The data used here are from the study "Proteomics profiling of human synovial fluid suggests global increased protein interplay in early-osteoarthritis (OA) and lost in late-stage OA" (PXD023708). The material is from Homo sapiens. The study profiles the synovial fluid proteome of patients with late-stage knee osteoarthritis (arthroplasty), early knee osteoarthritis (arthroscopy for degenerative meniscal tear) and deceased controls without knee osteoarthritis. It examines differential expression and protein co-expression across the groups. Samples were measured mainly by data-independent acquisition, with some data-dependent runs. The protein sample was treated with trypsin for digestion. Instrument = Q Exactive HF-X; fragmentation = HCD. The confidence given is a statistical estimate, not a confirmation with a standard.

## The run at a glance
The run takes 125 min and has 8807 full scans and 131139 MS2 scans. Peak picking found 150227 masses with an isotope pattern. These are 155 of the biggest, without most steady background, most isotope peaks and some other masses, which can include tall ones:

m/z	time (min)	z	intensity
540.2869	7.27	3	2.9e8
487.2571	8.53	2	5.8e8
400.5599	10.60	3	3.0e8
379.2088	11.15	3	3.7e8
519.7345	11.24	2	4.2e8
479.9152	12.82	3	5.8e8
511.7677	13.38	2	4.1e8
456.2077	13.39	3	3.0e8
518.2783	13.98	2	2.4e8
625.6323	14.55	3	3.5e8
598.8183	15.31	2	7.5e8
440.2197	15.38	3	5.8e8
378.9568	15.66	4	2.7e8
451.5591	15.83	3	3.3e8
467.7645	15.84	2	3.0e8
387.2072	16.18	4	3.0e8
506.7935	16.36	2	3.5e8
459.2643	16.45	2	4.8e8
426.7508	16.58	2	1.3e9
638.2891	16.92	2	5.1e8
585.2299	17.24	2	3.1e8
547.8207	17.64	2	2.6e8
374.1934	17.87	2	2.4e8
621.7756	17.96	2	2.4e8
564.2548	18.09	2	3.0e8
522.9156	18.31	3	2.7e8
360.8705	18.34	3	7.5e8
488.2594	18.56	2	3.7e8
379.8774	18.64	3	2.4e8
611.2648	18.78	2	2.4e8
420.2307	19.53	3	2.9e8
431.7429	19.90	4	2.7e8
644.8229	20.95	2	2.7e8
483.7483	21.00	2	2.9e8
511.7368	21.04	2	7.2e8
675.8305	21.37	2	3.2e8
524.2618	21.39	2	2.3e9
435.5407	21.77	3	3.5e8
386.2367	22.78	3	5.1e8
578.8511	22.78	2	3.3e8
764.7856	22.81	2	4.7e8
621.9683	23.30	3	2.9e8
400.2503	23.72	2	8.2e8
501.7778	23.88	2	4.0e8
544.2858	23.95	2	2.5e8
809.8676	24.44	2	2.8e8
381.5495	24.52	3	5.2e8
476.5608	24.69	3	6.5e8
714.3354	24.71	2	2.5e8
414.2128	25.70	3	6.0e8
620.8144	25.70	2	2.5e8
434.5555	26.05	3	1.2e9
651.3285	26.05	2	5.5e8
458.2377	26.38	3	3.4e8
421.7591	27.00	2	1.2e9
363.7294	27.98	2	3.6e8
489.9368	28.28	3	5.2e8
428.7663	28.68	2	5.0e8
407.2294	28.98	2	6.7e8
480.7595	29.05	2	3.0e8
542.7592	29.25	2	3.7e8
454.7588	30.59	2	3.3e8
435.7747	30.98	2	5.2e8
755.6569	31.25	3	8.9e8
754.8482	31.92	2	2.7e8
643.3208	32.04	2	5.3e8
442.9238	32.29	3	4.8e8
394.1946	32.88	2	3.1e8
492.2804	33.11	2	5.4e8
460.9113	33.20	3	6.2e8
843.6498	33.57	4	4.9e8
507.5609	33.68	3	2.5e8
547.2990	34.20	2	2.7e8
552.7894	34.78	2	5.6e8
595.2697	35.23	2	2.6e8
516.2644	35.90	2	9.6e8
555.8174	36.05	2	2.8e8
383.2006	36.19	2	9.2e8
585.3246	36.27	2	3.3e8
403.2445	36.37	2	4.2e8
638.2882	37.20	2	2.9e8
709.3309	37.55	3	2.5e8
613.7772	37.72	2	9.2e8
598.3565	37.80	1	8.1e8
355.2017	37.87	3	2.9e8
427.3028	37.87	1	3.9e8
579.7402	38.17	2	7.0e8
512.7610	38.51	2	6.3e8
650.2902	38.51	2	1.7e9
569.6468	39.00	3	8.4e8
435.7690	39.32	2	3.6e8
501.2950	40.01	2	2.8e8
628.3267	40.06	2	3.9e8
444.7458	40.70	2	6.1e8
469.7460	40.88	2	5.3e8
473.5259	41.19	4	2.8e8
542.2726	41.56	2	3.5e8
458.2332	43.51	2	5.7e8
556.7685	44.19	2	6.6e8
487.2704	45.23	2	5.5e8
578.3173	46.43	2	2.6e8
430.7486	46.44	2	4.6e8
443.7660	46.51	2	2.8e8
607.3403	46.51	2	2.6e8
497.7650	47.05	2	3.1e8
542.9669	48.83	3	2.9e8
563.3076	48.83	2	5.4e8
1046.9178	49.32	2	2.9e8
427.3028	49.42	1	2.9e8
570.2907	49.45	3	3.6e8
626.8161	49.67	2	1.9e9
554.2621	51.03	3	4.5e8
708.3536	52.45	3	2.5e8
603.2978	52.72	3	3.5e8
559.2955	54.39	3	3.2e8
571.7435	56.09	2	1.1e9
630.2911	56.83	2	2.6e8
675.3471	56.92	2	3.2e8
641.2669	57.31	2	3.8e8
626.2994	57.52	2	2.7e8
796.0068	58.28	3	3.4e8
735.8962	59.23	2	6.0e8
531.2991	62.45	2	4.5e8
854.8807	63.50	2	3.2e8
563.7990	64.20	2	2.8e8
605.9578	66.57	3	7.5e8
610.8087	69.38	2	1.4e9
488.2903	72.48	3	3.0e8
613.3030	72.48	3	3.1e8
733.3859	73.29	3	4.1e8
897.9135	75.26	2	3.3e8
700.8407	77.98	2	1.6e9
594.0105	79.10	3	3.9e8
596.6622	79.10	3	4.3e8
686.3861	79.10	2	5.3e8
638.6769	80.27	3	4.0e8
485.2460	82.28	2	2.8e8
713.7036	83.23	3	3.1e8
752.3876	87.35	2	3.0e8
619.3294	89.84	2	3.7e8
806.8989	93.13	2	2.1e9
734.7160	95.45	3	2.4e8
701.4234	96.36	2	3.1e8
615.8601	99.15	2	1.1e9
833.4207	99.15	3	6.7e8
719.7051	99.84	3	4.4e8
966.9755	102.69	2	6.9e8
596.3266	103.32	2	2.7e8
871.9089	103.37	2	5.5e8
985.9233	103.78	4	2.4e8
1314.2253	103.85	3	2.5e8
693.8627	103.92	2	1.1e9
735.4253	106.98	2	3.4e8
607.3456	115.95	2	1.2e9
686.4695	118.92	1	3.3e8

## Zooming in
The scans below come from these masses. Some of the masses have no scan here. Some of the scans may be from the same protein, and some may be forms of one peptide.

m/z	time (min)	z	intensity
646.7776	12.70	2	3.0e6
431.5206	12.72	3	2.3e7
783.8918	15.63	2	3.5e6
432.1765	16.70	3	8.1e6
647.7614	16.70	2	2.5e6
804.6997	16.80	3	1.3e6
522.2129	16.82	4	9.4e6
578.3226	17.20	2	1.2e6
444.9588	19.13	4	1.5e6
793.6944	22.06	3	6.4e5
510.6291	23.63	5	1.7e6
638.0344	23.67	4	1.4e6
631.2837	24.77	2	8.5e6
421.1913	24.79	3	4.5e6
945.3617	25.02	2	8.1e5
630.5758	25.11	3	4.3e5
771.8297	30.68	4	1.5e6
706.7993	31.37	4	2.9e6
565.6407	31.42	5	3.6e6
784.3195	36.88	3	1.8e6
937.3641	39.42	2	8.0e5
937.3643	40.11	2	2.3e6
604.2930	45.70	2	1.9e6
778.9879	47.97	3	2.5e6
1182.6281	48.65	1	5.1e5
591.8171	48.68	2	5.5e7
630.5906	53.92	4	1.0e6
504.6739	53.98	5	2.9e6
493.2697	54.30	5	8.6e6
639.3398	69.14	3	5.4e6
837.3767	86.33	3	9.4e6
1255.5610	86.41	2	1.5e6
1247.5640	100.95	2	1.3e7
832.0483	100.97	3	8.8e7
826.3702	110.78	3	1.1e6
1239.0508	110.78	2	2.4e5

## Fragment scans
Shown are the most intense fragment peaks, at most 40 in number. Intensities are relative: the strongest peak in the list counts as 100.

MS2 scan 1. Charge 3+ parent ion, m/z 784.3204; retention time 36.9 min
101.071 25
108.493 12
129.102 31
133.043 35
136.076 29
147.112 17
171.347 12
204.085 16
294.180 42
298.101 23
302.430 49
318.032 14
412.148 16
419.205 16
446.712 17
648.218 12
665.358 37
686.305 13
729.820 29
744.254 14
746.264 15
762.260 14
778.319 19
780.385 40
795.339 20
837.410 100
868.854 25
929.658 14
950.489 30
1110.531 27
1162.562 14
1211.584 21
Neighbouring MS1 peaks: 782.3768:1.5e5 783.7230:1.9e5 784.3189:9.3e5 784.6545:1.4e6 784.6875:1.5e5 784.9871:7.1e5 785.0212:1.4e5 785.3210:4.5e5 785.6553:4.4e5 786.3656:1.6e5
Call: QGEN[Deamidated]GQM[Oxidation]MSC[Carbamidomethyl]TC[Carbamidomethyl]LGN[Deamidated]GKGEFK
Certainty: 75%
Not ruled out: Q[Deamidated]GENGQM[Oxidation]MSC[Carbamidomethyl]TC[Carbamidomethyl]LGN[Deamidated]GKGEFK (15%)
The fragments leave the site open.
Protein: Fibronectin (FN1, P02751)
Matched peaks under the best match: 147.112 is y(1); 294.180 is y(2); 665.358 is y(6); 780.385 is y(7); 837.410 is y(8); 419.205 is y(8)++; 950.489 is y(9); 1110.531 is y(10); 1211.584 is y(11); 686.305 is y(12)++; 729.820 is y(13)++; 795.339 is y(14)++; 868.854 is y(15)++; 762.260 is b(7); 129.102 is y(1)-H2O; 298.101 is b(3)-NH3; 412.148 is b(4)-H2O; 744.254 is b(7)-H2O; 101.071 is a(1); 778.319 is precursor-H2O+++; 133.043 is immonium C(cam)

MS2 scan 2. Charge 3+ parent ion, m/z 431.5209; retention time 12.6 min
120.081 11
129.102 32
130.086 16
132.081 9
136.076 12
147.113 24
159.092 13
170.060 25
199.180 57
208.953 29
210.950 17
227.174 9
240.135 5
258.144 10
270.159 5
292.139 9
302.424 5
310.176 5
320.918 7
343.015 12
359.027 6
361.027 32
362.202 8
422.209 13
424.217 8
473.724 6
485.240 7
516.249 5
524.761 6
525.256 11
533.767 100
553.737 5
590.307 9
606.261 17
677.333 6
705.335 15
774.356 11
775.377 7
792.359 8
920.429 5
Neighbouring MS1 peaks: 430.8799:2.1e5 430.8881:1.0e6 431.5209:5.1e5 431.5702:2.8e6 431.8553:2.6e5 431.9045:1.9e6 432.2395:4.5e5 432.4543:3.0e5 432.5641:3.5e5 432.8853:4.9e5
Call: WC[Carbamidomethyl]HDNGVNYK
Certainty: 99%
Protein: Fibronectin (FN1, P02751)
Matched peaks: 147.113 is y(1); 310.176 is y(2); 424.217 is y(3); 473.724 is y(8)++; 553.737 is y(9)++; 129.102 is y(1)-H2O; 130.086 is y(1)-NH3; 792.359 is y(7)-NH3; 136.076 is immonium Y; 159.092 is immonium W

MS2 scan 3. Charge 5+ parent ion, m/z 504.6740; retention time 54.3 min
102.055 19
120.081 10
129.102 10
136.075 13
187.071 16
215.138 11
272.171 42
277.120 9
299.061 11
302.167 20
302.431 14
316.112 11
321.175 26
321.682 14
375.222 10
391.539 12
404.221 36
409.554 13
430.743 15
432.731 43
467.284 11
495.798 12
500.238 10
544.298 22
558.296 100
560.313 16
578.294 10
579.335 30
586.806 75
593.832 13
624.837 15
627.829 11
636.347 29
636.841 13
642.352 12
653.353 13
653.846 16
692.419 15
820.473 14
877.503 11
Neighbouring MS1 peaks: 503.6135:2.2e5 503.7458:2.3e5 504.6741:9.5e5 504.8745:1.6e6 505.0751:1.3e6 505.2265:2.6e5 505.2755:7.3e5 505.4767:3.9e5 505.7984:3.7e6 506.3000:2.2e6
Call: H[Carbamidomethyl]RPRPYPPNVGEEIQIGHIPR
Certainty: 35%
Not ruled out: HRPRPYPPNVGEE[Carbamidomethyl]IQIGHIPR (15%); [Carbamidomethyl]-HRPRPYPPNVGEEIQIGHIPR (10%); another sequence or form (40%)
The fragments leave the site open.
Protein: Fibronectin (FN1, P02751), if the peptide is right
Matched peaks under the best match: 272.171 is y(2); 579.335 is y(5); 692.419 is y(6); 820.473 is y(7); 467.284 is y(8)++; 624.837 is y(11)++; 432.731 is b(6)++; 321.175 is b(7)+++; 586.806 is b(9)++; 391.539 is b(9)+++; 578.294 is b(9)-NH3++; 627.829 is b(10)-NH3++; 187.071 is GE internal; 316.112 is GEE internal; 102.055 is immonium E; 136.075 is immonium Y

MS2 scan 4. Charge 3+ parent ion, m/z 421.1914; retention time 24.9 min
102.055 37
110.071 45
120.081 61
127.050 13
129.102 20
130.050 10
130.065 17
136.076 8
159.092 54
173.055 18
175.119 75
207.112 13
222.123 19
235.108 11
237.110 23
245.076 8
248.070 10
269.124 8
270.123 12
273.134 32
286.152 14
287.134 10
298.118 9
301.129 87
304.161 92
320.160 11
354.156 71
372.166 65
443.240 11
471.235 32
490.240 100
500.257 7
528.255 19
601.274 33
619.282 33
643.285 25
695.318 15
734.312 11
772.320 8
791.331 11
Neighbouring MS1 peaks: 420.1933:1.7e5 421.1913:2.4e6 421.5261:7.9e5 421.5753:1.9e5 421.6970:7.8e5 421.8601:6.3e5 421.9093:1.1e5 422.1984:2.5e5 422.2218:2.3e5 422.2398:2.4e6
Call: HYAVGDEWER
Certainty: 99%
Protein: Fibronectin (FN1, P02751)
Matched peaks: 175.119 is y(1); 304.161 is y(2); 490.240 is y(3); 619.282 is y(4); 734.312 is y(5); 791.331 is y(6); 301.129 is b(2); 372.166 is b(3); 471.235 is b(4); 528.255 is b(5); 643.285 is b(6); 772.320 is b(7); 286.152 is y(2)-H2O; 287.134 is y(2)-NH3; 237.110 is y(3)-NH3++; 601.274 is y(4)-H2O; 354.156 is b(3)-H2O; 273.134 is a(2); 443.240 is a(4); 173.055 is GD internal; 207.112 is YA-CO internal; 235.108 is YA internal; 245.076 is DE internal; 102.055 is immonium E; 110.071 is immonium H; 136.076 is immonium Y; 159.092 is immonium W

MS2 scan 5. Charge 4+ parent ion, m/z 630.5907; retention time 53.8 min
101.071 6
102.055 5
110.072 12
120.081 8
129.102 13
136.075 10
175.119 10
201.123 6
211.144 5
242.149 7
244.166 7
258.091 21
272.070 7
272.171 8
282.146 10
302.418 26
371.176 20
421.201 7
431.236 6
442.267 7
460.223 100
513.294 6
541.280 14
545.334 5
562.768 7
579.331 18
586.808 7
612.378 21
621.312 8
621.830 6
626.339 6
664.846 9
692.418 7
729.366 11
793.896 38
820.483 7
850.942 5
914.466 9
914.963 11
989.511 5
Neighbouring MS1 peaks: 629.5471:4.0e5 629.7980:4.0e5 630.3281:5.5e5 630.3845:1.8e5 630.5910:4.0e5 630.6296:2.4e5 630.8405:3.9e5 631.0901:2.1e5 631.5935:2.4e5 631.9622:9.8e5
Call: H[Carbamidomethyl]RPRPYPPNVGEEIQIGHIPR
Certainty: 35%
Not ruled out: another sequence or form (65%)
Protein: Fibronectin (FN1, P02751), if the peptide is right
Matched peaks: 175.119 is y(1); 272.171 is y(2); 579.331 is y(5); 692.418 is y(6); 820.483 is y(7); 586.808 is b(9)++; 664.846 is b(11)++; 729.366 is b(12)++; 793.896 is b(13)++; 914.466 is b(15)++; 626.339 is precursor-NH3++++; 101.071 is immonium Q; 102.055 is immonium E; 110.072 is immonium H; 136.075 is immonium Y; 914.963 is b(15)++ M+1

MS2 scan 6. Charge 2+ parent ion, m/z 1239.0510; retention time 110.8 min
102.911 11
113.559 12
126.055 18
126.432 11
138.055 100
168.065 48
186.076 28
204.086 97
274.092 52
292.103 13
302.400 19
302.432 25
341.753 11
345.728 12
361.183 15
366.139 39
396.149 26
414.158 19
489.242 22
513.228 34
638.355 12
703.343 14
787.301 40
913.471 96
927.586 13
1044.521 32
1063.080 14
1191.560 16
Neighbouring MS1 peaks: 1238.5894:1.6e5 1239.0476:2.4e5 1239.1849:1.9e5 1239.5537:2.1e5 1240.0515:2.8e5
Call: TNTN[Ammonia-loss]VNC[Carbamidomethyl]PIEC[Carbamidomethyl]FMPLDVQADR
Certainty: 20%
Not ruled out: TN[Ammonia-loss]TNVNC[Carbamidomethyl]PIEC[Carbamidomethyl]FMPLDVQADR (20%); another sequence or form (60%)
The fragments leave the site open.
Protein: Fibronectin (FN1, P02751), if the peptide is right
Matched peaks under the best match: 361.183 is y(3); 489.242 is y(4); 703.343 is y(6); 913.471 is y(8); 1044.521 is y(9); 1191.560 is y(10); 414.158 is b(4); 513.228 is b(5); 787.301 is b(7); 396.149 is b(4)-H2O

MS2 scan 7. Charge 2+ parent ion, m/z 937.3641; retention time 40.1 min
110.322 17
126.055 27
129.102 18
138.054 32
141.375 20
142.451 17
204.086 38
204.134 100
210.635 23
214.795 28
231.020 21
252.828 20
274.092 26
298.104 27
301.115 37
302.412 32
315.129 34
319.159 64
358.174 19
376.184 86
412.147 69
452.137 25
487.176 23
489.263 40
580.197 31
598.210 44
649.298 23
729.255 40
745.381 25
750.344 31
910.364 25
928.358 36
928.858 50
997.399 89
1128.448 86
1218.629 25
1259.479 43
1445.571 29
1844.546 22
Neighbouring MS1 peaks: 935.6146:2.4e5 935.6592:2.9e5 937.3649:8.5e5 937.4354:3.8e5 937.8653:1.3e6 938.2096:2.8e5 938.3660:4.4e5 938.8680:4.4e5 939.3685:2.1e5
Call: QGEN[Deamidated]GQMMSC[Carbamidomethyl]TC[Carbamidomethyl]LGN[Deamidated]GK
Certainty: 95%
Protein: Fibronectin (FN1, P02751)
Matched peaks: 204.134 is y(2); 319.159 is y(3); 376.184 is y(4); 489.263 is y(5); 649.298 is y(6); 750.344 is y(7); 910.364 is y(8); 997.399 is y(9); 1128.448 is y(10); 1259.479 is y(11); 315.129 is b(3); 487.176 is b(5); 129.102 is y(1)-H2O; 298.104 is b(3)-NH3; 412.147 is b(4)-H2O; 598.210 is b(6)-NH3; 729.255 is b(7)-NH3; 928.358 is precursor-H2O++; 928.858 is precursor-NH3++; 301.115 is N[Deamidated]GQ internal

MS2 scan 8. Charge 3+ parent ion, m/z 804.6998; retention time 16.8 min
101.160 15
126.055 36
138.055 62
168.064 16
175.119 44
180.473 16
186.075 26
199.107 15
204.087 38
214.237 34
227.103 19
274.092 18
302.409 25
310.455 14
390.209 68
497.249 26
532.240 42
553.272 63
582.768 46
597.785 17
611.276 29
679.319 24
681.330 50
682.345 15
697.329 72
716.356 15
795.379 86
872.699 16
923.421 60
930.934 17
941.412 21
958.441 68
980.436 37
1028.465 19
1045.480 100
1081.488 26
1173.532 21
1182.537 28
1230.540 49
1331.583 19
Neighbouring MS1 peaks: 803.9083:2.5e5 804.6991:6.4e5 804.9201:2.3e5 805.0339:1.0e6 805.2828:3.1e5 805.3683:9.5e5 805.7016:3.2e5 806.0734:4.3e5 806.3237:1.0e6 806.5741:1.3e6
Call: RPGGEP[Oxidation]SPEGTTGQSYNQYSQR
Certainty: 50%
Not ruled out: RP[Oxidation]GGEPSPEGTTGQSYNQYSQR (25%); another sequence or form (25%)
The fragments leave the site open.
Protein: Fibronectin (FN1, P02751), if the peptide is right
Matched peaks under the best match: 175.119 is y(1); 390.209 is y(3); 553.272 is y(4); 681.330 is y(5); 795.379 is y(6); 958.441 is y(7); 1045.480 is y(8); 1173.532 is y(9); 1230.540 is y(10); 1331.583 is y(11); 497.249 is b(5); 697.329 is b(7); 923.421 is b(9); 980.436 is b(10); 1081.488 is b(11); 1182.537 is b(12); 941.412 is y(7)-NH3; 679.319 is b(7)-H2O; 532.240 is b(11)-H2O++; 582.768 is b(12)-H2O++; 611.276 is b(13)-H2O++; 199.107 is PE-CO internal; 227.103 is PE internal

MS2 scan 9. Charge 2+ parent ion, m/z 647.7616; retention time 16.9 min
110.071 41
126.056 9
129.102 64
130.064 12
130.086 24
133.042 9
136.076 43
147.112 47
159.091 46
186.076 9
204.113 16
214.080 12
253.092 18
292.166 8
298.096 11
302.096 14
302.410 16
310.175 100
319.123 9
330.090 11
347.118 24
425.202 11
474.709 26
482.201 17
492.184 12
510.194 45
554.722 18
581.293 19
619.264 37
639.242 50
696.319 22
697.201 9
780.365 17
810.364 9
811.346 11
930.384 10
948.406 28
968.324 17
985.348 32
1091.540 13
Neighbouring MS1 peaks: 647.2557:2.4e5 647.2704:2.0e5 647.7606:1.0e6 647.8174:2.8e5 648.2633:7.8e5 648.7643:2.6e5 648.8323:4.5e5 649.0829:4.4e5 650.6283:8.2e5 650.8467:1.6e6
Against scan 2, the neutral mass is about 1.97 Da heavier. The peaks in common include that scan's y(1) and y(2). Shifted by that mass, divided by the ion's charge: scan 2's y(8)++ to 474.709, y(9)++ to 554.722.
Call: WC[Carbamidomethyl]HDN[Deamidated]GVN[Deamidated]YK
Certainty: 99%
Protein: Fibronectin (FN1, P02751)
Matched peaks: 147.112 is y(1); 310.175 is y(2); 425.202 is y(3); 581.293 is y(5); 696.319 is y(6); 811.346 is y(7); 948.406 is y(8); 474.709 is y(8)++; 554.722 is y(9)++; 347.118 is b(2); 985.348 is b(8); 129.102 is y(1)-H2O; 130.086 is y(1)-NH3; 292.166 is y(2)-H2O; 697.201 is b(5)-NH3; 968.324 is b(8)-NH3; 319.123 is a(2); 639.242 is precursor-NH3++; 253.092 is HD internal; 298.096 is C[Carbamidomethyl]H internal; 110.071 is immonium H; 133.042 is immonium C(cam); 136.076 is immonium Y; 159.091 is immonium W

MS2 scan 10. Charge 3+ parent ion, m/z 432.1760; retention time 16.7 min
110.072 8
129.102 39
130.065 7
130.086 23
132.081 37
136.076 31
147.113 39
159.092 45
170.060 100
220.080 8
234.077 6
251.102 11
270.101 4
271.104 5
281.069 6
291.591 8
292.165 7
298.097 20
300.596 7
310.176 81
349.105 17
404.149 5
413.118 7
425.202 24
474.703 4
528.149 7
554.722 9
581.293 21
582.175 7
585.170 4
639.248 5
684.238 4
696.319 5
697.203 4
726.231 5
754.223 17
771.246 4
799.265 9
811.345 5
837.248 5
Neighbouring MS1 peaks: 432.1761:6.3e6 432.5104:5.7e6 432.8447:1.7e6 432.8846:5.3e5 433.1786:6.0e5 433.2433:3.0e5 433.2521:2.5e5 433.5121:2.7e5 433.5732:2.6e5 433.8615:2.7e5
Same neutral mass as scan 9, at another charge and at about the same time. The peaks in common include that scan's y(1), y(2), y(3), y(5), y(6), y(7), y(8)++ and y(9)++.
Call: WC[Carbamidomethyl]HDN[Deamidated]GVN[Deamidated]YK
Certainty: 98%
Protein: Fibronectin (FN1, P02751)
Matched peaks: 147.113 is y(1); 310.176 is y(2); 425.202 is y(3); 581.293 is y(5); 696.319 is y(6); 811.345 is y(7); 474.703 is y(8)++; 554.722 is y(9)++; 771.246 is b(6); 129.102 is y(1)-H2O; 130.086 is y(1)-NH3; 292.165 is y(2)-H2O; 697.203 is b(5)-NH3; 349.105 is b(5)-NH3++; 754.223 is b(6)-NH3; 270.101 is C[Carbamidomethyl]H-CO internal; 298.097 is C[Carbamidomethyl]H internal; 528.149 is C[Carbamidomethyl]HDN[Deamidated] internal; 110.072 is immonium H; 136.076 is immonium Y; 159.092 is immonium W

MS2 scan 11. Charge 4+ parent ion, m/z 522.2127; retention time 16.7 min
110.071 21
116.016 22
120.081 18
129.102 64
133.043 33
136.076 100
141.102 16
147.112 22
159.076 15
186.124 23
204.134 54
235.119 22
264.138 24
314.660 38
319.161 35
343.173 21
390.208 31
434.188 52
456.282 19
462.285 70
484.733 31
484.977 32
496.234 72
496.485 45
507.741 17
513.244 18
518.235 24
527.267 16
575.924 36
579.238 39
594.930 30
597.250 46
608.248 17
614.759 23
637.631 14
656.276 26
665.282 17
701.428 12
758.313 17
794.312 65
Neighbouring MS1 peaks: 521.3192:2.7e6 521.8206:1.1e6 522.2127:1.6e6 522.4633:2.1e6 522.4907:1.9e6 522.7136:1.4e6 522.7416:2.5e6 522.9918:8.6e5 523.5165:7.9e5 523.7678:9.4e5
Call: GEFK[Carbamidomethyl]C[Carbamidomethyl]DPHEATC[Carbamidomethyl]YDDGK
Certainty: 40%
Not ruled out: [Carbamidomethyl]-GEFKC[Carbamidomethyl]DPHEATC[Carbamidomethyl]YDDGK (25%); another sequence or form (35%)
The fragments leave the site open.
Protein: Fibronectin (FN1, P02751), if the peptide is right
Matched peaks under the best match: 147.112 is y(1); 204.134 is y(2); 319.161 is y(3); 434.188 is y(4); 597.250 is y(5); 794.312 is b(6); 579.238 is b(9)++; 614.759 is b(10)++; 665.282 is b(11)++; 129.102 is y(1)-H2O; 186.124 is y(2)-H2O; 656.276 is b(11)-H2O++; 159.076 is a(2); 235.119 is PH internal; 608.248 is FK[Carbamidomethyl]C[Carbamidomethyl]D internal; 110.071 is immonium H; 120.081 is immonium F; 133.043 is immonium C(cam); 136.076 is immonium Y

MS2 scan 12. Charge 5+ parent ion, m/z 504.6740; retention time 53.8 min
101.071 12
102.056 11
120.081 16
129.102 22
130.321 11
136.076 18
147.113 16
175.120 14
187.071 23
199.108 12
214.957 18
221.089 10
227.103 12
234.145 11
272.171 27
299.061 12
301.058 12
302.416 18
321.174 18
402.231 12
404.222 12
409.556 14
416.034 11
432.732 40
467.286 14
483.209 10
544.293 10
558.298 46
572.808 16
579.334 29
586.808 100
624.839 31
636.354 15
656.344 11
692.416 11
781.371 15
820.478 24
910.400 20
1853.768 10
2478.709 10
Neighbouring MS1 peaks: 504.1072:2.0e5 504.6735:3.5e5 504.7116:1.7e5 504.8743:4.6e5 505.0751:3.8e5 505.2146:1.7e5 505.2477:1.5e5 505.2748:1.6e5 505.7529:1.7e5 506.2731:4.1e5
Call: H[Carbamidomethyl]RPRPYPPNVGEEIQIGHIPR
Certainty: 50%
Not ruled out: [Carbamidomethyl]-HRPRPYPPNVGEEIQIGHIPR (20%); another sequence or form (30%)
The fragments leave the site open.
Protein: Fibronectin (FN1, P02751), if the peptide is right
Matched peaks under the best match: 175.120 is y(1); 272.171 is y(2); 579.334 is y(5); 692.416 is y(6); 820.478 is y(7); 467.286 is y(8)++; 624.839 is y(11)++; 432.732 is b(6)++; 321.174 is b(7)+++; 586.808 is b(9)++; 402.231 is y(7)-NH3++; 656.344 is b(11)-NH3++; 187.071 is GE internal; 101.071 is immonium Q; 102.056 is immonium E; 136.076 is immonium Y

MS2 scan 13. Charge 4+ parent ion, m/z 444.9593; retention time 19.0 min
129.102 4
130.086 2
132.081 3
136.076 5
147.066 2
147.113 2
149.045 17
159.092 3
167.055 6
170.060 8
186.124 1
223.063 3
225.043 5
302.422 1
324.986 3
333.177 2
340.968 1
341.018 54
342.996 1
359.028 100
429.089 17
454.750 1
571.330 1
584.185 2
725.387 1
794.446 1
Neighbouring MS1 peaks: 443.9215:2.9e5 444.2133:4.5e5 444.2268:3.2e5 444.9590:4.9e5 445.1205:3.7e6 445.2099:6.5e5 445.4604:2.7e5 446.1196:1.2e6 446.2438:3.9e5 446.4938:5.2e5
Call: WC[Carbamidomethyl]HDNGVNYK[Carbamidomethyl]IGEK
Certainty: 35%
Not ruled out: another sequence or form (65%)
Protein: Fibronectin (FN1, P02751), if the peptide is right
Matched peaks: 147.113 is y(1); 333.177 is y(3); 794.446 is y(6); 454.750 is y(7)++; 129.102 is y(1)-H2O; 130.086 is y(1)-NH3; 136.076 is immonium Y; 159.092 is immonium W

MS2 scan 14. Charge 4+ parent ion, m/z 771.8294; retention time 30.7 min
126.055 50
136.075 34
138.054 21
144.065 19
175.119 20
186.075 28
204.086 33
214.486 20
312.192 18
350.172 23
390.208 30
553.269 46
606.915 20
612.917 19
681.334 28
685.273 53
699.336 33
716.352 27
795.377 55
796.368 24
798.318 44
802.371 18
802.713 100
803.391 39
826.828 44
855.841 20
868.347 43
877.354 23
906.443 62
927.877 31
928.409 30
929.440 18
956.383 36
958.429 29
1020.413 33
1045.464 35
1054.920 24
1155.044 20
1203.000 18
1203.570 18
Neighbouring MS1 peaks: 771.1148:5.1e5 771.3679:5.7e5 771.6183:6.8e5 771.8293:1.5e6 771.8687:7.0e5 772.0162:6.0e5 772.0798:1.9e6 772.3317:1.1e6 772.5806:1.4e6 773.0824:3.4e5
Call: C[Carbamidomethyl]DN[Ammonia-loss]C[Carbamidomethyl]RRPGGEPSPEGTTGQSYNQYSQR
Certainty: 65%
Not ruled out: another sequence or form (35%)
Protein: Fibronectin (FN1, P02751), if the peptide is right
Matched peaks: 175.119 is y(1); 390.208 is y(3); 553.269 is y(4); 681.334 is y(5); 795.377 is y(6); 958.429 is y(7); 1045.464 is y(8); 685.273 is b(12)++; 798.318 is b(14)++; 826.828 is b(15)++; 877.354 is b(16)++; 927.877 is b(17)++; 956.383 is b(18)++; 1020.413 is b(19)++; 868.347 is b(16)-H2O++; 1054.920 is b(20)-H2O++; 136.075 is immonium Y

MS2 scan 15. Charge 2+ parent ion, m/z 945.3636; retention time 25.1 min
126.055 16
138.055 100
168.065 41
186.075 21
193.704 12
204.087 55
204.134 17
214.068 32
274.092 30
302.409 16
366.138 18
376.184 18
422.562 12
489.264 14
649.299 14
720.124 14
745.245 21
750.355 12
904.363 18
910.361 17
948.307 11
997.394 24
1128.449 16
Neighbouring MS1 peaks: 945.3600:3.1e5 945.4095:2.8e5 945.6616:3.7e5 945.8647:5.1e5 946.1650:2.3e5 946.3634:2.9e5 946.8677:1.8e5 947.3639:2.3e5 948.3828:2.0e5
Against scan 7, this peptide measures about 16.00 Da heavier. Recurring here: scan 7's y(2), y(4), y(5), y(6), y(7), y(8), y(9) and y(10).
Call: QGEN[Deamidated]GQM[Oxidation]MSC[Carbamidomethyl]TC[Carbamidomethyl]LGN[Deamidated]GK
Certainty: 90%
Protein: Fibronectin (FN1, P02751)
Matched peaks: 204.134 is y(2); 376.184 is y(4); 489.264 is y(5); 649.299 is y(6); 750.355 is y(7); 910.361 is y(8); 997.394 is y(9); 1128.449 is y(10); 745.245 is b(7)-NH3

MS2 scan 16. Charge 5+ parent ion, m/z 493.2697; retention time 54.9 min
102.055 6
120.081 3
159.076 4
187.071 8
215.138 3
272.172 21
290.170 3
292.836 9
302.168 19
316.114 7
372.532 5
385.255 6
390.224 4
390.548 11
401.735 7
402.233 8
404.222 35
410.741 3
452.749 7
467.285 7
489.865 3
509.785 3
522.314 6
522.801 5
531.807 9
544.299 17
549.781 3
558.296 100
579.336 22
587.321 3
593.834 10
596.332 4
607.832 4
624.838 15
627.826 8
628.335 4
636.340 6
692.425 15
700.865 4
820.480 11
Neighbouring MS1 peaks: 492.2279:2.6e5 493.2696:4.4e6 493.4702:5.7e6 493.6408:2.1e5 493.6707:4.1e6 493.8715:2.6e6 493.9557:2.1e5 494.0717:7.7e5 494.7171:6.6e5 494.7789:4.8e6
Call: HRPRPYPPNVGEEIQIGHIPR
Certainty: 99%
Protein: Fibronectin (FN1, P02751)
Matched peaks: 272.172 is y(2); 385.255 is y(3); 522.314 is y(4); 579.336 is y(5); 290.170 is y(5)++; 692.425 is y(6); 820.480 is y(7); 410.741 is y(7)++; 467.285 is y(8)++; 531.807 is y(9)++; 596.332 is y(10)++; 624.838 is y(11)++; 404.222 is b(6)++; 452.749 is b(7)++; 302.168 is b(7)+++; 558.296 is b(9)++; 372.532 is b(9)+++; 607.832 is b(10)++; 636.340 is b(11)++; 700.865 is b(12)++; 402.233 is y(7)-NH3++; 522.801 is y(9)-H2O++; 587.321 is y(10)-H2O++; 549.781 is b(9)-NH3++; 627.826 is b(11)-NH3++; 489.865 is precursor-NH3^5; 159.076 is GE-CO internal; 187.071 is GE internal; 316.114 is GEE internal; 102.055 is immonium E

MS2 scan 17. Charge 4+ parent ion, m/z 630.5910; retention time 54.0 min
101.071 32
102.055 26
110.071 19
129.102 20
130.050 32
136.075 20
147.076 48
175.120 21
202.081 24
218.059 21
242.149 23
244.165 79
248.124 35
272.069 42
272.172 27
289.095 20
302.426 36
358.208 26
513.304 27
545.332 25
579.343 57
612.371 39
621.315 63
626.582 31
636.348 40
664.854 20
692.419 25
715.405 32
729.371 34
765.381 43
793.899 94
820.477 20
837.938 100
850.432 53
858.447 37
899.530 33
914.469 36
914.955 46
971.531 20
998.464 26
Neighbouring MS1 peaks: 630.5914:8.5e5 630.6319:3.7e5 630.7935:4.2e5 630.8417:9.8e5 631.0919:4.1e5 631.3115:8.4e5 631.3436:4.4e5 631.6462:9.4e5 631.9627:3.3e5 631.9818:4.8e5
Call: H[Carbamidomethyl]RPRPYPPNVGEEIQIGHIPR
Certainty: 30%
Not ruled out: [Carbamidomethyl]-HRPRPYPPNVGEEIQIGHIPR (5%); another sequence or form (65%)
The fragments leave the site open.
Protein: Fibronectin (FN1, P02751), if the peptide is right
Matched peaks under the best match: 175.120 is y(1); 272.172 is y(2); 579.343 is y(5); 692.419 is y(6); 820.477 is y(7); 636.348 is b(10)++; 664.854 is b(11)++; 729.371 is b(12)++; 793.899 is b(13)++; 850.432 is b(14)++; 914.469 is b(15)++; 101.071 is immonium Q; 102.055 is immonium E; 110.071 is immonium H; 136.075 is immonium Y

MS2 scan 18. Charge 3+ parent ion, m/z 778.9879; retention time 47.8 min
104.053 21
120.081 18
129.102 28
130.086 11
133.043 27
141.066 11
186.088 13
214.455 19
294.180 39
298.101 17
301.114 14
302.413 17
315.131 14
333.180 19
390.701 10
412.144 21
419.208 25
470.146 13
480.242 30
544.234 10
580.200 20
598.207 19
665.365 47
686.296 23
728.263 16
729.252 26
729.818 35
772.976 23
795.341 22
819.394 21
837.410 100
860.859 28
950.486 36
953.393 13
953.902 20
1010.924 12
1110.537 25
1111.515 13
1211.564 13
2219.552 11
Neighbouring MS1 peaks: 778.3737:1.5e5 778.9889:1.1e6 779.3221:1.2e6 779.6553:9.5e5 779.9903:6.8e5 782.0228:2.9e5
Compared with scan 7, the neutral mass is about 461.23 Da heavier. The peaks in common include that scan's b(3). Shifted by that mass: scan 7's y(2) to 665.365 (y(6) here), y(4) to 837.410 (y(8) here), y(5) to 950.486 (y(9) here), y(6) to 1110.537 (y(10) here), y(7) to 1211.564 (y(11) here).
Call: QGEN[Deamidated]GQMMSC[Carbamidomethyl]TC[Carbamidomethyl]LGN[Deamidated]GKGEFK
Certainty: 98%
Protein: Fibronectin (FN1, P02751)
Matched peaks: 294.180 is y(2); 480.242 is y(4); 665.365 is y(6); 333.180 is y(6)++; 390.701 is y(7)++; 837.410 is y(8); 419.208 is y(8)++; 950.486 is y(9); 1110.537 is y(10); 1211.564 is y(11); 686.296 is y(12)++; 729.818 is y(13)++; 795.341 is y(14)++; 860.859 is y(15)++; 953.393 is y(17)++; 1010.924 is y(18)++; 186.088 is b(2); 315.131 is b(3); 129.102 is y(1)-H2O; 130.086 is y(1)-NH3; 819.394 is y(8)-H2O; 298.101 is b(3)-NH3; 412.144 is b(4)-H2O; 470.146 is b(5)-NH3; 598.207 is b(6)-NH3; 728.263 is b(7)-H2O; 729.252 is b(7)-NH3; 772.976 is precursor-H2O+++; 301.114 is N[Deamidated]GQ internal; 104.053 is immonium M; 120.081 is immonium F; 133.043 is immonium C(cam); 953.902 is y(17)++ M+1

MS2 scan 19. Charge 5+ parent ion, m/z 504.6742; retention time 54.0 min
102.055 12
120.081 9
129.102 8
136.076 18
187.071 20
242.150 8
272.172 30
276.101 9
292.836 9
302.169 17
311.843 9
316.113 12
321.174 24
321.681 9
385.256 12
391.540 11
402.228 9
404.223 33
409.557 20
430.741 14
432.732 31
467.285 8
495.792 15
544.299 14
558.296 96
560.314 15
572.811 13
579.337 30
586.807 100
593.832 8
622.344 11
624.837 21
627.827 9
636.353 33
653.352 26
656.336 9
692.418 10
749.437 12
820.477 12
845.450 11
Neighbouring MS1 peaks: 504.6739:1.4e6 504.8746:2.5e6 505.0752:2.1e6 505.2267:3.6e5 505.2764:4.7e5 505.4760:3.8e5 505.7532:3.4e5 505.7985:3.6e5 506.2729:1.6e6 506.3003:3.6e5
Call: H[Carbamidomethyl]RPRPYPPNVGEEIQIGHIPR
Certainty: 35%
Not ruled out: [Carbamidomethyl]-HRPRPYPPNVGEEIQIGHIPR (10%); HRPRPYPPNVGEE[Carbamidomethyl]IQIGHIPR (10%); HRPRPYPPNVGE[Carbamidomethyl]EIQIGHIPR (5%); another sequence or form (40%)
The fragments leave the site open.
Protein: Fibronectin (FN1, P02751), if the peptide is right
Matched peaks under the best match: 272.172 is y(2); 385.256 is y(3); 579.337 is y(5); 692.418 is y(6); 820.477 is y(7); 467.285 is y(8)++; 624.837 is y(11)++; 432.732 is b(6)++; 321.174 is b(7)+++; 586.807 is b(9)++; 391.540 is b(9)+++; 402.228 is y(7)-NH3++; 627.827 is b(10)-NH3++; 656.336 is b(11)-NH3++; 187.071 is GE internal; 242.150 is IQ internal; 316.113 is GEE internal; 102.055 is immonium E; 136.076 is immonium Y

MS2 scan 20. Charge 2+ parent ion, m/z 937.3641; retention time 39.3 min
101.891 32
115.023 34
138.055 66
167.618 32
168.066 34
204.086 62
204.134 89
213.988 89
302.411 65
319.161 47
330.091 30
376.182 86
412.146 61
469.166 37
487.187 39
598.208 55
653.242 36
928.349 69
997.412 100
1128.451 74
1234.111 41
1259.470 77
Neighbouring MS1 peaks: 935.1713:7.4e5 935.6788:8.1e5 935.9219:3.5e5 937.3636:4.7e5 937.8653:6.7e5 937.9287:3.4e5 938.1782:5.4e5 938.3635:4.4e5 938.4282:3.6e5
The same precursor as scan 7. The peaks in common include scan 7's b(5), y(2), y(3), y(4), y(9), y(10) and y(11).
Call: QGEN[Deamidated]GQMMSC[Carbamidomethyl]TC[Carbamidomethyl]LGN[Deamidated]GK
Certainty: 80%
Not ruled out: QGENGQ[Deamidated]MMSC[Carbamidomethyl]TC[Carbamidomethyl]LGN[Deamidated]GK (5%); another sequence or form (15%)
The fragments leave the site open.
Protein: Fibronectin (FN1, P02751)
Matched peaks under the best match: 204.134 is y(2); 319.161 is y(3); 376.182 is y(4); 997.412 is y(9); 1128.451 is y(10); 1259.470 is y(11); 487.187 is b(5); 412.146 is b(4)-H2O; 469.166 is b(5)-H2O; 598.208 is b(6)-NH3; 928.349 is precursor-H2O++

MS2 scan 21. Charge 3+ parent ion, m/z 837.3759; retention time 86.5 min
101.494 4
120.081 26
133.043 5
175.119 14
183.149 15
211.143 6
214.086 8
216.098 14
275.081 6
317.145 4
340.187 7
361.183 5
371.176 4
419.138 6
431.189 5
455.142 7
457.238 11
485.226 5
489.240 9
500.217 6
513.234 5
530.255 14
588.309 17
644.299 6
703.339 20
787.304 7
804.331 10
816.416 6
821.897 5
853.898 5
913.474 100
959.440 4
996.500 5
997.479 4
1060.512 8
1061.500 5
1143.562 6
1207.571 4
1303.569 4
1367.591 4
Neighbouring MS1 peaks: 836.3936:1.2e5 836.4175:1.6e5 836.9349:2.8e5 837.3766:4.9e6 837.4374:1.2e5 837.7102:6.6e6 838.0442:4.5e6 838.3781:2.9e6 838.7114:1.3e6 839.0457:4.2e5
Call: TNTNVNC[Carbamidomethyl]PIEC[Carbamidomethyl]FM[Oxidation]PLDVQADR
Certainty: 99%
Protein: Fibronectin (FN1, P02751)
Matched peaks: 175.119 is y(1); 361.183 is y(3); 489.240 is y(4); 588.309 is y(5); 703.339 is y(6); 816.416 is y(7); 913.474 is y(8); 457.238 is y(8)++; 1060.512 is y(9); 1207.571 is y(10); 1367.591 is y(11); 853.898 is y(14)++; 216.098 is b(2); 317.145 is b(3); 431.189 is b(4); 530.255 is b(5); 644.299 is b(6); 804.331 is b(7); 821.897 is y(14)-CH4SO++; 513.234 is b(5)-NH3; 787.304 is b(7)-NH3; 183.149 is PI-CO internal; 211.143 is PI internal; 275.081 is NC[Carbamidomethyl] internal; 340.187 is PIE internal; 371.176 is C[Carbamidomethyl]PI internal; 455.142 is C[Carbamidomethyl]FM[Oxidation] internal; 500.217 is C[Carbamidomethyl]PIE internal; 120.081 is immonium F; 133.043 is immonium C(cam)

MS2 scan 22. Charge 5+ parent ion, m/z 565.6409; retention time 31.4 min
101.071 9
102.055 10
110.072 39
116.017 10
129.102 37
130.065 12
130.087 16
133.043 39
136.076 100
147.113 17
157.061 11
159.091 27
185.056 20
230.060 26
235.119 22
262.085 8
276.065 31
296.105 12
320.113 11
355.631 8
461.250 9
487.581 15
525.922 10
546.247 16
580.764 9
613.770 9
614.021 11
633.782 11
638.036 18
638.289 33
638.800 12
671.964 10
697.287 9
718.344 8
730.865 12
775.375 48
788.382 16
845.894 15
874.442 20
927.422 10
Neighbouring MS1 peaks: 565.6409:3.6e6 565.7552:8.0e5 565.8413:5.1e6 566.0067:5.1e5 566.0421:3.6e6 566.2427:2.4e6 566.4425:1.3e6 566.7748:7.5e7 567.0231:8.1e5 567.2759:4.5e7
Call: C[Carbamidomethyl]DPHEATC[Carbamidomethyl]YDDGKTYHVGEQWQK
Certainty: 99%
Protein: Fibronectin (FN1, P02751)
Matched peaks: 147.113 is y(1); 461.250 is y(3); 718.344 is y(5); 775.375 is y(6); 874.442 is y(7); 730.865 is y(12)++; 487.581 is y(12)+++; 788.382 is y(13)++; 525.922 is y(13)+++; 845.894 is y(14)++; 927.422 is y(15)++; 671.964 is y(16)+++; 276.065 is b(2); 320.113 is b(5)++; 355.631 is b(6)++; 129.102 is y(1)-H2O; 130.087 is y(1)-NH3; 133.043 is a(1); 235.119 is PH internal; 262.085 is TC[Carbamidomethyl] internal; 101.071 is immonium Q; 102.055 is immonium E; 110.072 is immonium H; 136.076 is immonium Y; 159.091 is immonium W

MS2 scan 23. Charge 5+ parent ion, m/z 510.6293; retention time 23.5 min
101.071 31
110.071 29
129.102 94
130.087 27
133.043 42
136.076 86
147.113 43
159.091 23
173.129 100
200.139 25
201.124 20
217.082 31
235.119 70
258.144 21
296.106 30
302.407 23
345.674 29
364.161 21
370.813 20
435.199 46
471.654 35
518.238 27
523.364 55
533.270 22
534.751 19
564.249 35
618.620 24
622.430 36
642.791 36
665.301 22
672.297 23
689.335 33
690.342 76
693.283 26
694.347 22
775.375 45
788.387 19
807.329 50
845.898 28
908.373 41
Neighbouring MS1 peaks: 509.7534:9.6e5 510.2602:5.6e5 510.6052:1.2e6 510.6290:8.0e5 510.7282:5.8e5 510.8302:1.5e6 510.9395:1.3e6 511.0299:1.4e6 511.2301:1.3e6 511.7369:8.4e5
Relative to scan 22, the neutral mass is about 275.06 Da lighter. Shared peaks include scan 22's y(1), y(6), y(13)++ and y(14)++.
Call: PHEATC[Carbamidomethyl]YDDGKTYHVGEQWQK
Certainty: 90%
Protein: Fibronectin (FN1, P02751)
Matched peaks: 147.113 is y(1); 775.375 is y(6); 788.387 is y(13)++; 845.898 is y(14)++; 618.620 is y(15)+++; 235.119 is b(2); 364.161 is b(3); 435.199 is b(4); 129.102 is y(1)-H2O; 130.087 is y(1)-NH3; 258.144 is y(2)-NH3; 518.238 is b(5)-H2O; 101.071 is immonium Q; 110.071 is immonium H; 133.043 is immonium C(cam); 136.076 is immonium Y; 159.091 is immonium W

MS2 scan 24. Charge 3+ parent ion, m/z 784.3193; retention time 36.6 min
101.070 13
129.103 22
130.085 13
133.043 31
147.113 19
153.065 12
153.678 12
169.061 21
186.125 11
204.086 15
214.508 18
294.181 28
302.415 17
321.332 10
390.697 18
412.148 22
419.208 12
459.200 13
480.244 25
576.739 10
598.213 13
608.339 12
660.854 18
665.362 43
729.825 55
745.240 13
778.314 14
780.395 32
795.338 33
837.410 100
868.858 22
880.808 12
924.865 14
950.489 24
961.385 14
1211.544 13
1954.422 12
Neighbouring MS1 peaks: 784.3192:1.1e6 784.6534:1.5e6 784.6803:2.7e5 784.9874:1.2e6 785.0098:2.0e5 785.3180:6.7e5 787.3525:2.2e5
Compared with scan 18, the neutral mass is about 15.99 Da heavier. Shared peaks include scan 18's y(4), y(6), y(7)++, y(8), y(8)++, y(9), y(13)++ and y(14)++. Shifted by that mass, divided by the ion's charge: scan 18's y(15)++ to 868.858.
Call: QGEN[Deamidated]GQM[Oxidation]MSC[Carbamidomethyl]TC[Carbamidomethyl]LGN[Deamidated]GKGEFK
Certainty: 90%
Not ruled out: Q[Deamidated]GENGQM[Oxidation]MSC[Carbamidomethyl]TC[Carbamidomethyl]LGN[Deamidated]GKGEFK (5%)
The fragments leave the site open.
Protein: Fibronectin (FN1, P02751)
Matched peaks under the best match: 147.113 is y(1); 294.181 is y(2); 480.244 is y(4); 608.339 is y(5); 665.362 is y(6); 390.697 is y(7)++; 837.410 is y(8); 419.208 is y(8)++; 950.489 is y(9); 729.825 is y(13)++; 795.338 is y(14)++; 868.858 is y(15)++; 129.103 is y(1)-H2O; 130.085 is y(1)-NH3; 169.061 is b(2)-NH3; 412.148 is b(4)-H2O; 598.213 is b(6)-NH3; 745.240 is b(7)-NH3; 101.070 is a(1); 778.314 is precursor-H2O+++; 186.125 is GK internal; 133.043 is immonium C(cam)

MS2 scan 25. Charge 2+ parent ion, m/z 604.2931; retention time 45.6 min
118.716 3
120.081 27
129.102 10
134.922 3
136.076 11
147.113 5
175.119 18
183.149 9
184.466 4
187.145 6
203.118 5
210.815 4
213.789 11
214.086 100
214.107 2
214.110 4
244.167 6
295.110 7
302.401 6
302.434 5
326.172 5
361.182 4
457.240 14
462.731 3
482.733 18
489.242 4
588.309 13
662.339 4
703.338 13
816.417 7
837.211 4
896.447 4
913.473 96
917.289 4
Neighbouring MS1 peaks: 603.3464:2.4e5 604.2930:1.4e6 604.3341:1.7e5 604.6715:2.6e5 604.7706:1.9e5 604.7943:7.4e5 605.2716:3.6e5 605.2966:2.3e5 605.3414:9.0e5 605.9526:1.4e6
Against scan 21, the neutral mass is about 1302.53 Da lighter. The peaks in common include scan 21's y(1), y(3), y(4), y(5), y(6), y(7), y(8) and y(8)++.
Call: FM[Oxidation]PLDVQADR
Certainty: 99%
Protein: Fibronectin (FN1, P02751)
Matched peaks: 175.119 is y(1); 361.182 is y(3); 489.242 is y(4); 588.309 is y(5); 703.338 is y(6); 816.417 is y(7); 913.473 is y(8); 457.240 is y(8)++; 295.110 is b(2); 896.447 is y(8)-NH3; 326.172 is PLD internal; 120.081 is immonium F

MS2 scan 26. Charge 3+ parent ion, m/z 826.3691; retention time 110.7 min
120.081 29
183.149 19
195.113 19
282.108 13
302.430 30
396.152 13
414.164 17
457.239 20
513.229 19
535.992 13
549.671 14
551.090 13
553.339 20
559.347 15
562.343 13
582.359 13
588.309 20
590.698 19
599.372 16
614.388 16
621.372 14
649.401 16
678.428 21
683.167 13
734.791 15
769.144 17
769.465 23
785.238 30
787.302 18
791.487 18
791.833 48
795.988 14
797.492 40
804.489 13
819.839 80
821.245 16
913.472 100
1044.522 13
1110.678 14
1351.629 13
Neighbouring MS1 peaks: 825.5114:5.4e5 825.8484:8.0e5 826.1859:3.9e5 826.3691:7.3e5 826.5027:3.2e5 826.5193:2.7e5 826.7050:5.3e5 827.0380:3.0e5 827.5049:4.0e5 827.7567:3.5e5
Call: TN[Ammonia-loss]TNVNC[Carbamidomethyl]PIEC[Carbamidomethyl]FMPLDVQADR
Certainty: 35%
Not ruled out: another sequence or form (65%)
Protein: Fibronectin (FN1, P02751), if the peptide is right
Matched peaks: 588.309 is y(5); 913.472 is y(8); 457.239 is y(8)++; 1044.522 is y(9); 414.164 is b(4); 513.229 is b(5); 787.302 is b(7); 282.108 is b(3)-H2O; 396.152 is b(4)-H2O; 120.081 is immonium F

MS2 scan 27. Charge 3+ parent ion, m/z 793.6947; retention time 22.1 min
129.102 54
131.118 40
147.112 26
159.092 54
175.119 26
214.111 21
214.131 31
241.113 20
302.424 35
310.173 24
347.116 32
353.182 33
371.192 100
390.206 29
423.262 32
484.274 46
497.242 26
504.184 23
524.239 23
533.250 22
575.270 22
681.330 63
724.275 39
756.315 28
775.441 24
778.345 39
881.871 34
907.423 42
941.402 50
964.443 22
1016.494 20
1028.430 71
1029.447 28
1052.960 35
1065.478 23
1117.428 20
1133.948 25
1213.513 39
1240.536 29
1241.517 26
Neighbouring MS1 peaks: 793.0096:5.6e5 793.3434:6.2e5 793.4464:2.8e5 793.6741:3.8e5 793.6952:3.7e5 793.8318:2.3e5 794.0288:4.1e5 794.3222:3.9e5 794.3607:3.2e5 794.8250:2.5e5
Call: RPGGEPSPEGTTGQSYNQ[Ammonia-loss]YSQR
Certainty: 45%
Not ruled out: RPGGEPSPEGTTGQSYN[Ammonia-loss]QYSQR (20%); another sequence or form (35%)
The fragments leave the site open.
Protein: Fibronectin (FN1, P02751), if the peptide is right
Matched peaks under the best match: 175.119 is y(1); 390.206 is y(3); 778.345 is y(6); 941.402 is y(7); 1028.430 is y(8); 1213.513 is y(10); 497.242 is b(5); 681.330 is b(7); 907.423 is b(9); 964.443 is b(10); 1065.478 is b(11); 533.250 is b(11)++; 524.239 is b(11)-H2O++

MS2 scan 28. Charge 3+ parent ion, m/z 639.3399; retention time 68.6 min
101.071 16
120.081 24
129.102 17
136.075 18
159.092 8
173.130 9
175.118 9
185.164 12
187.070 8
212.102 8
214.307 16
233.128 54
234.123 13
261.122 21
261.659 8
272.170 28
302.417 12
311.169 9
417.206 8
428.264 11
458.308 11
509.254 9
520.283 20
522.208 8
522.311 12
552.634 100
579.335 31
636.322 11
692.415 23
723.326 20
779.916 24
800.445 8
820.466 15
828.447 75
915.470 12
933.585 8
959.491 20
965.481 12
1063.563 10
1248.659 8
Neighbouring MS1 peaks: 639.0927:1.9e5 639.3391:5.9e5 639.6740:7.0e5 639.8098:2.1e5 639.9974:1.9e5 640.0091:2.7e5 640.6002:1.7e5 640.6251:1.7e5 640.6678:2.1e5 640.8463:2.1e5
Compared with scan 16, this peptide measures about 546.31 Da lighter. Shared peaks include scan 16's y(2), y(4), y(5), y(6) and y(7).
Call: PYPPNVGEEIQIGHIPR
Certainty: 99%
Protein: Fibronectin (FN1, P02751)
Matched peaks: 175.118 is y(1); 272.170 is y(2); 522.311 is y(4); 261.659 is y(4)++; 579.335 is y(5); 692.415 is y(6); 820.466 is y(7); 1248.659 is y(11); 779.916 is y(14)++; 520.283 is y(14)+++; 828.447 is y(15)++; 552.634 is y(15)+++; 261.122 is b(2); 233.128 is a(2); 187.070 is GE internal; 212.102 is PN internal; 311.169 is PNV internal; 101.071 is immonium Q; 136.075 is immonium Y

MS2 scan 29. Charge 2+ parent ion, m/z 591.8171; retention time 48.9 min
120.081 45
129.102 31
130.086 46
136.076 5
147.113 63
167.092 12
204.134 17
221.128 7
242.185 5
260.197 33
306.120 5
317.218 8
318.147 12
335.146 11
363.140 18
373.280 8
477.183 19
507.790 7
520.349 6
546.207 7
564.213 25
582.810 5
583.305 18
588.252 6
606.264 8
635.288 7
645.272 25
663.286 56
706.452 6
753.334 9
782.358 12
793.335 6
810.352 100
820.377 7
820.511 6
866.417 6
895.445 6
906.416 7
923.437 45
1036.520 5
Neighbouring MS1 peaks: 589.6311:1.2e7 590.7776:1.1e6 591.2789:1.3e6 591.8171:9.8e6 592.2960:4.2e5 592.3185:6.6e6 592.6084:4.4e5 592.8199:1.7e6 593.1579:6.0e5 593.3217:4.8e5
Call: [Acetyl]-M[Oxidation]LSC[Carbamidomethyl]LFLLK
Certainty: 95%
Protein: WAP four-disulfide core domain protein 3 (WFDC3, Q8IUB2)
Matched peaks: 147.113 is y(1); 260.197 is y(2); 373.280 is y(3); 520.349 is y(4); 317.218 is y(5)++; 663.286 is b(5); 810.352 is b(6); 923.437 is b(7); 1036.520 is b(8); 129.102 is y(1)-H2O; 130.086 is y(1)-NH3; 242.185 is y(2)-H2O; 645.272 is b(5)-H2O; 635.288 is a(5); 782.358 is a(6); 895.445 is a(7); 582.810 is precursor-H2O++; 583.305 is precursor-NH3++; 120.081 is immonium F

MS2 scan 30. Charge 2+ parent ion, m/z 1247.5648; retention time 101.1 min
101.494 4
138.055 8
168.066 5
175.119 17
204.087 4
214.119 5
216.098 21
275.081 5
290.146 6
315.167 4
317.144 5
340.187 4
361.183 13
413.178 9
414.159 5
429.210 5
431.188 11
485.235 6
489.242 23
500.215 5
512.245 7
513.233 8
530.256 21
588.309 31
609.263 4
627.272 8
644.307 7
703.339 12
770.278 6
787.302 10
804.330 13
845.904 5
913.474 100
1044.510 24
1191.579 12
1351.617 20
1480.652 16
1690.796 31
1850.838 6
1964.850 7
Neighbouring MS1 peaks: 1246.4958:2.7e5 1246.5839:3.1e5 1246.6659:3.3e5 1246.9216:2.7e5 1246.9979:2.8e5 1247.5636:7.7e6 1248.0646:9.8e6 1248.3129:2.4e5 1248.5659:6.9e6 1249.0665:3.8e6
Against scan 21, this peptide measures about 15.99 Da lighter. The peaks in common include scan 21's b(6), b(7), y(1), y(3), y(4), y(5), y(6) and y(8). Moved by the same mass, divided by the ion's charge: that scan's y(9) to 1044.510, y(10) to 1191.579, y(11) to 1351.617, y(14)++ to 845.904.
Call: TNTNVNC[Carbamidomethyl]PIEC[Carbamidomethyl]FMPLDVQADR
Certainty: 99%
Protein: Fibronectin (FN1, P02751)
Matched peaks: 175.119 is y(1); 290.146 is y(2); 361.183 is y(3); 489.242 is y(4); 588.309 is y(5); 703.339 is y(6); 913.474 is y(8); 1044.510 is y(9); 1191.579 is y(10); 1351.617 is y(11); 1480.652 is y(12); 1690.796 is y(14); 845.904 is y(14)++; 1850.838 is y(15); 1964.850 is y(16); 216.098 is b(2); 317.144 is b(3); 431.188 is b(4); 530.256 is b(5); 644.307 is b(6); 804.330 is b(7); 413.178 is b(4)-H2O; 414.159 is b(4)-NH3; 512.245 is b(5)-H2O; 513.233 is b(5)-NH3; 627.272 is b(6)-NH3; 787.302 is b(7)-NH3; 214.119 is NV internal; 275.081 is NC[Carbamidomethyl] internal; 315.167 is TNV internal; 340.187 is PIE internal; 429.210 is NTNV internal; 500.215 is C[Carbamidomethyl]PIE internal

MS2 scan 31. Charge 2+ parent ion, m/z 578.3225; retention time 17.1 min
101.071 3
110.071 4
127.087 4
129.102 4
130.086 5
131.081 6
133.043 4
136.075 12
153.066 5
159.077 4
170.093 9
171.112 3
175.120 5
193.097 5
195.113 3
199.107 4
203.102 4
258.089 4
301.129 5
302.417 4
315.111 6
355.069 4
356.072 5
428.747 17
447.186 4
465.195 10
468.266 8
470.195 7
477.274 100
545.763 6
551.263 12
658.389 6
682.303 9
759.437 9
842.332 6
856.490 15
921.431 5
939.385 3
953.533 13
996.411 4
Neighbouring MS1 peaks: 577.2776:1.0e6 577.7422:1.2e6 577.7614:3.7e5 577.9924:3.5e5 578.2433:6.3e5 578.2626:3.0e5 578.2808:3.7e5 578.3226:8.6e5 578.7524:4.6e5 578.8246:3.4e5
Call: TTPPTTATPIR
Certainty: 99%
Protein: Fibronectin (FN1, P02751)
Matched peaks: 175.120 is y(1); 658.389 is y(6); 759.437 is y(7); 856.490 is y(8); 428.747 is y(8)++; 953.533 is y(9); 477.274 is y(9)++; 203.102 is b(2); 468.266 is y(9)-H2O++; 171.112 is TP-CO internal; 195.113 is PP internal; 199.107 is TP internal

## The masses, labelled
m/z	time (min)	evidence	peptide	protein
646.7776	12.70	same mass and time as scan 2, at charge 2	WC[Carbamidomethyl]HDNGVNYK	FN1
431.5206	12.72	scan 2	WC[Carbamidomethyl]HDNGVNYK	FN1
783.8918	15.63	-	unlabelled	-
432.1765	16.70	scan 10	WC[Carbamidomethyl]HDN[Deamidated]GVN[Deamidated]YK	FN1
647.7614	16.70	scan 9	WC[Carbamidomethyl]HDN[Deamidated]GVN[Deamidated]YK	FN1
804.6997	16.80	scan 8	RPGGEP[Oxidation]SPEGTTGQSYNQYSQR (uncertain)	FN1, if the peptide is right
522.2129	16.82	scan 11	GEFK[Carbamidomethyl]C[Carbamidomethyl]DPHEATC[Carbamidomethyl]YDDGK (only a guess)	FN1, if the peptide is right
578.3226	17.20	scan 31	TTPPTTATPIR	FN1
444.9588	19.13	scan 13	WC[Carbamidomethyl]HDNGVNYK[Carbamidomethyl]IGEK (only a guess)	FN1, if the peptide is right
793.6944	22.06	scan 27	RPGGEPSPEGTTGQSYNQ[Ammonia-loss]YSQR (only a guess)	FN1, if the peptide is right
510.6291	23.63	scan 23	PHEATC[Carbamidomethyl]YDDGKTYHVGEQWQK	FN1
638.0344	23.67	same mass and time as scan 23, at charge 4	PHEATC[Carbamidomethyl]YDDGKTYHVGEQWQK	FN1
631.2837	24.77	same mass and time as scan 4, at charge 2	HYAVGDEWER	FN1
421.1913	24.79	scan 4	HYAVGDEWER	FN1
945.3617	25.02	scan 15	QGEN[Deamidated]GQM[Oxidation]MSC[Carbamidomethyl]TC[Carbamidomethyl]LGN[Deamidated]GK	FN1
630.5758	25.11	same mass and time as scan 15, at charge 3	QGEN[Deamidated]GQM[Oxidation]MSC[Carbamidomethyl]TC[Carbamidomethyl]LGN[Deamidated]GK	FN1
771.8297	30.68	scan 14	C[Carbamidomethyl]DN[Ammonia-loss]C[Carbamidomethyl]RRPGGEPSPEGTTGQSYNQYSQR (uncertain)	FN1, if the peptide is right
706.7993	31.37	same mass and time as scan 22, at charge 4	C[Carbamidomethyl]DPHEATC[Carbamidomethyl]YDDGKTYHVGEQWQK	FN1
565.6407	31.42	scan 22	C[Carbamidomethyl]DPHEATC[Carbamidomethyl]YDDGKTYHVGEQWQK	FN1
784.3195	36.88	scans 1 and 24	QGEN[Deamidated]GQM[Oxidation]MSC[Carbamidomethyl]TC[Carbamidomethyl]LGN[Deamidated]GKGEFK (site uncertain)	FN1
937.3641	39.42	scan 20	QGEN[Deamidated]GQMMSC[Carbamidomethyl]TC[Carbamidomethyl]LGN[Deamidated]GK (site uncertain)	FN1
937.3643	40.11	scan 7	QGEN[Deamidated]GQMMSC[Carbamidomethyl]TC[Carbamidomethyl]LGN[Deamidated]GK	FN1
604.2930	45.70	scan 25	FM[Oxidation]PLDVQADR	FN1
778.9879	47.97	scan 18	QGEN[Deamidated]GQMMSC[Carbamidomethyl]TC[Carbamidomethyl]LGN[Deamidated]GKGEFK	FN1
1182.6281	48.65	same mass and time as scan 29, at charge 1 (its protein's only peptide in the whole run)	[Acetyl]-M[Oxidation]LSC[Carbamidomethyl]LFLLK	WFDC3 (rests on one peptide)
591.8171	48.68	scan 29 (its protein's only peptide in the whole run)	[Acetyl]-M[Oxidation]LSC[Carbamidomethyl]LFLLK	WFDC3 (rests on one peptide)
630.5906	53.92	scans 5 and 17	H[Carbamidomethyl]RPRPYPPNVGEEIQIGHIPR (only a guess)	FN1, if the peptide is right
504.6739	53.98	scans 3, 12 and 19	H[Carbamidomethyl]RPRPYPPNVGEEIQIGHIPR (only a guess)	FN1, if the peptide is right
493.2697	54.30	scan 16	HRPRPYPPNVGEEIQIGHIPR	FN1
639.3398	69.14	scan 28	PYPPNVGEEIQIGHIPR	FN1
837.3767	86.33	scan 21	TNTNVNC[Carbamidomethyl]PIEC[Carbamidomethyl]FM[Oxidation]PLDVQADR	FN1
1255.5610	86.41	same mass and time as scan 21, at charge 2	TNTNVNC[Carbamidomethyl]PIEC[Carbamidomethyl]FM[Oxidation]PLDVQADR	FN1
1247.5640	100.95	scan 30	TNTNVNC[Carbamidomethyl]PIEC[Carbamidomethyl]FMPLDVQADR	FN1
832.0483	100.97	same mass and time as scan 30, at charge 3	TNTNVNC[Carbamidomethyl]PIEC[Carbamidomethyl]FMPLDVQADR	FN1
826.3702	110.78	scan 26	TN[Ammonia-loss]TNVNC[Carbamidomethyl]PIEC[Carbamidomethyl]FMPLDVQADR (only a guess)	FN1, if the peptide is right
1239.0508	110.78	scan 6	TNTN[Ammonia-loss]VNC[Carbamidomethyl]PIEC[Carbamidomethyl]FMPLDVQADR (only a guess)	FN1, if the peptide is right

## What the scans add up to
- Scans 1, 2, 4, 7, 9, 10, 15, 16, 18, 20, 21, 22, 23, 24, 25, 28, 30 and 31: 11 peptides of Fibronectin (FN1, P02751). These scans cover residues 2151-2182, 2305-2314, 2341-2350, 2358-2401 and 2452-2472 of its 2477 residues. Scans 3, 5, 6, 8, 11, 12, 13, 14, 17, 19, 26 and 27 may belong here too.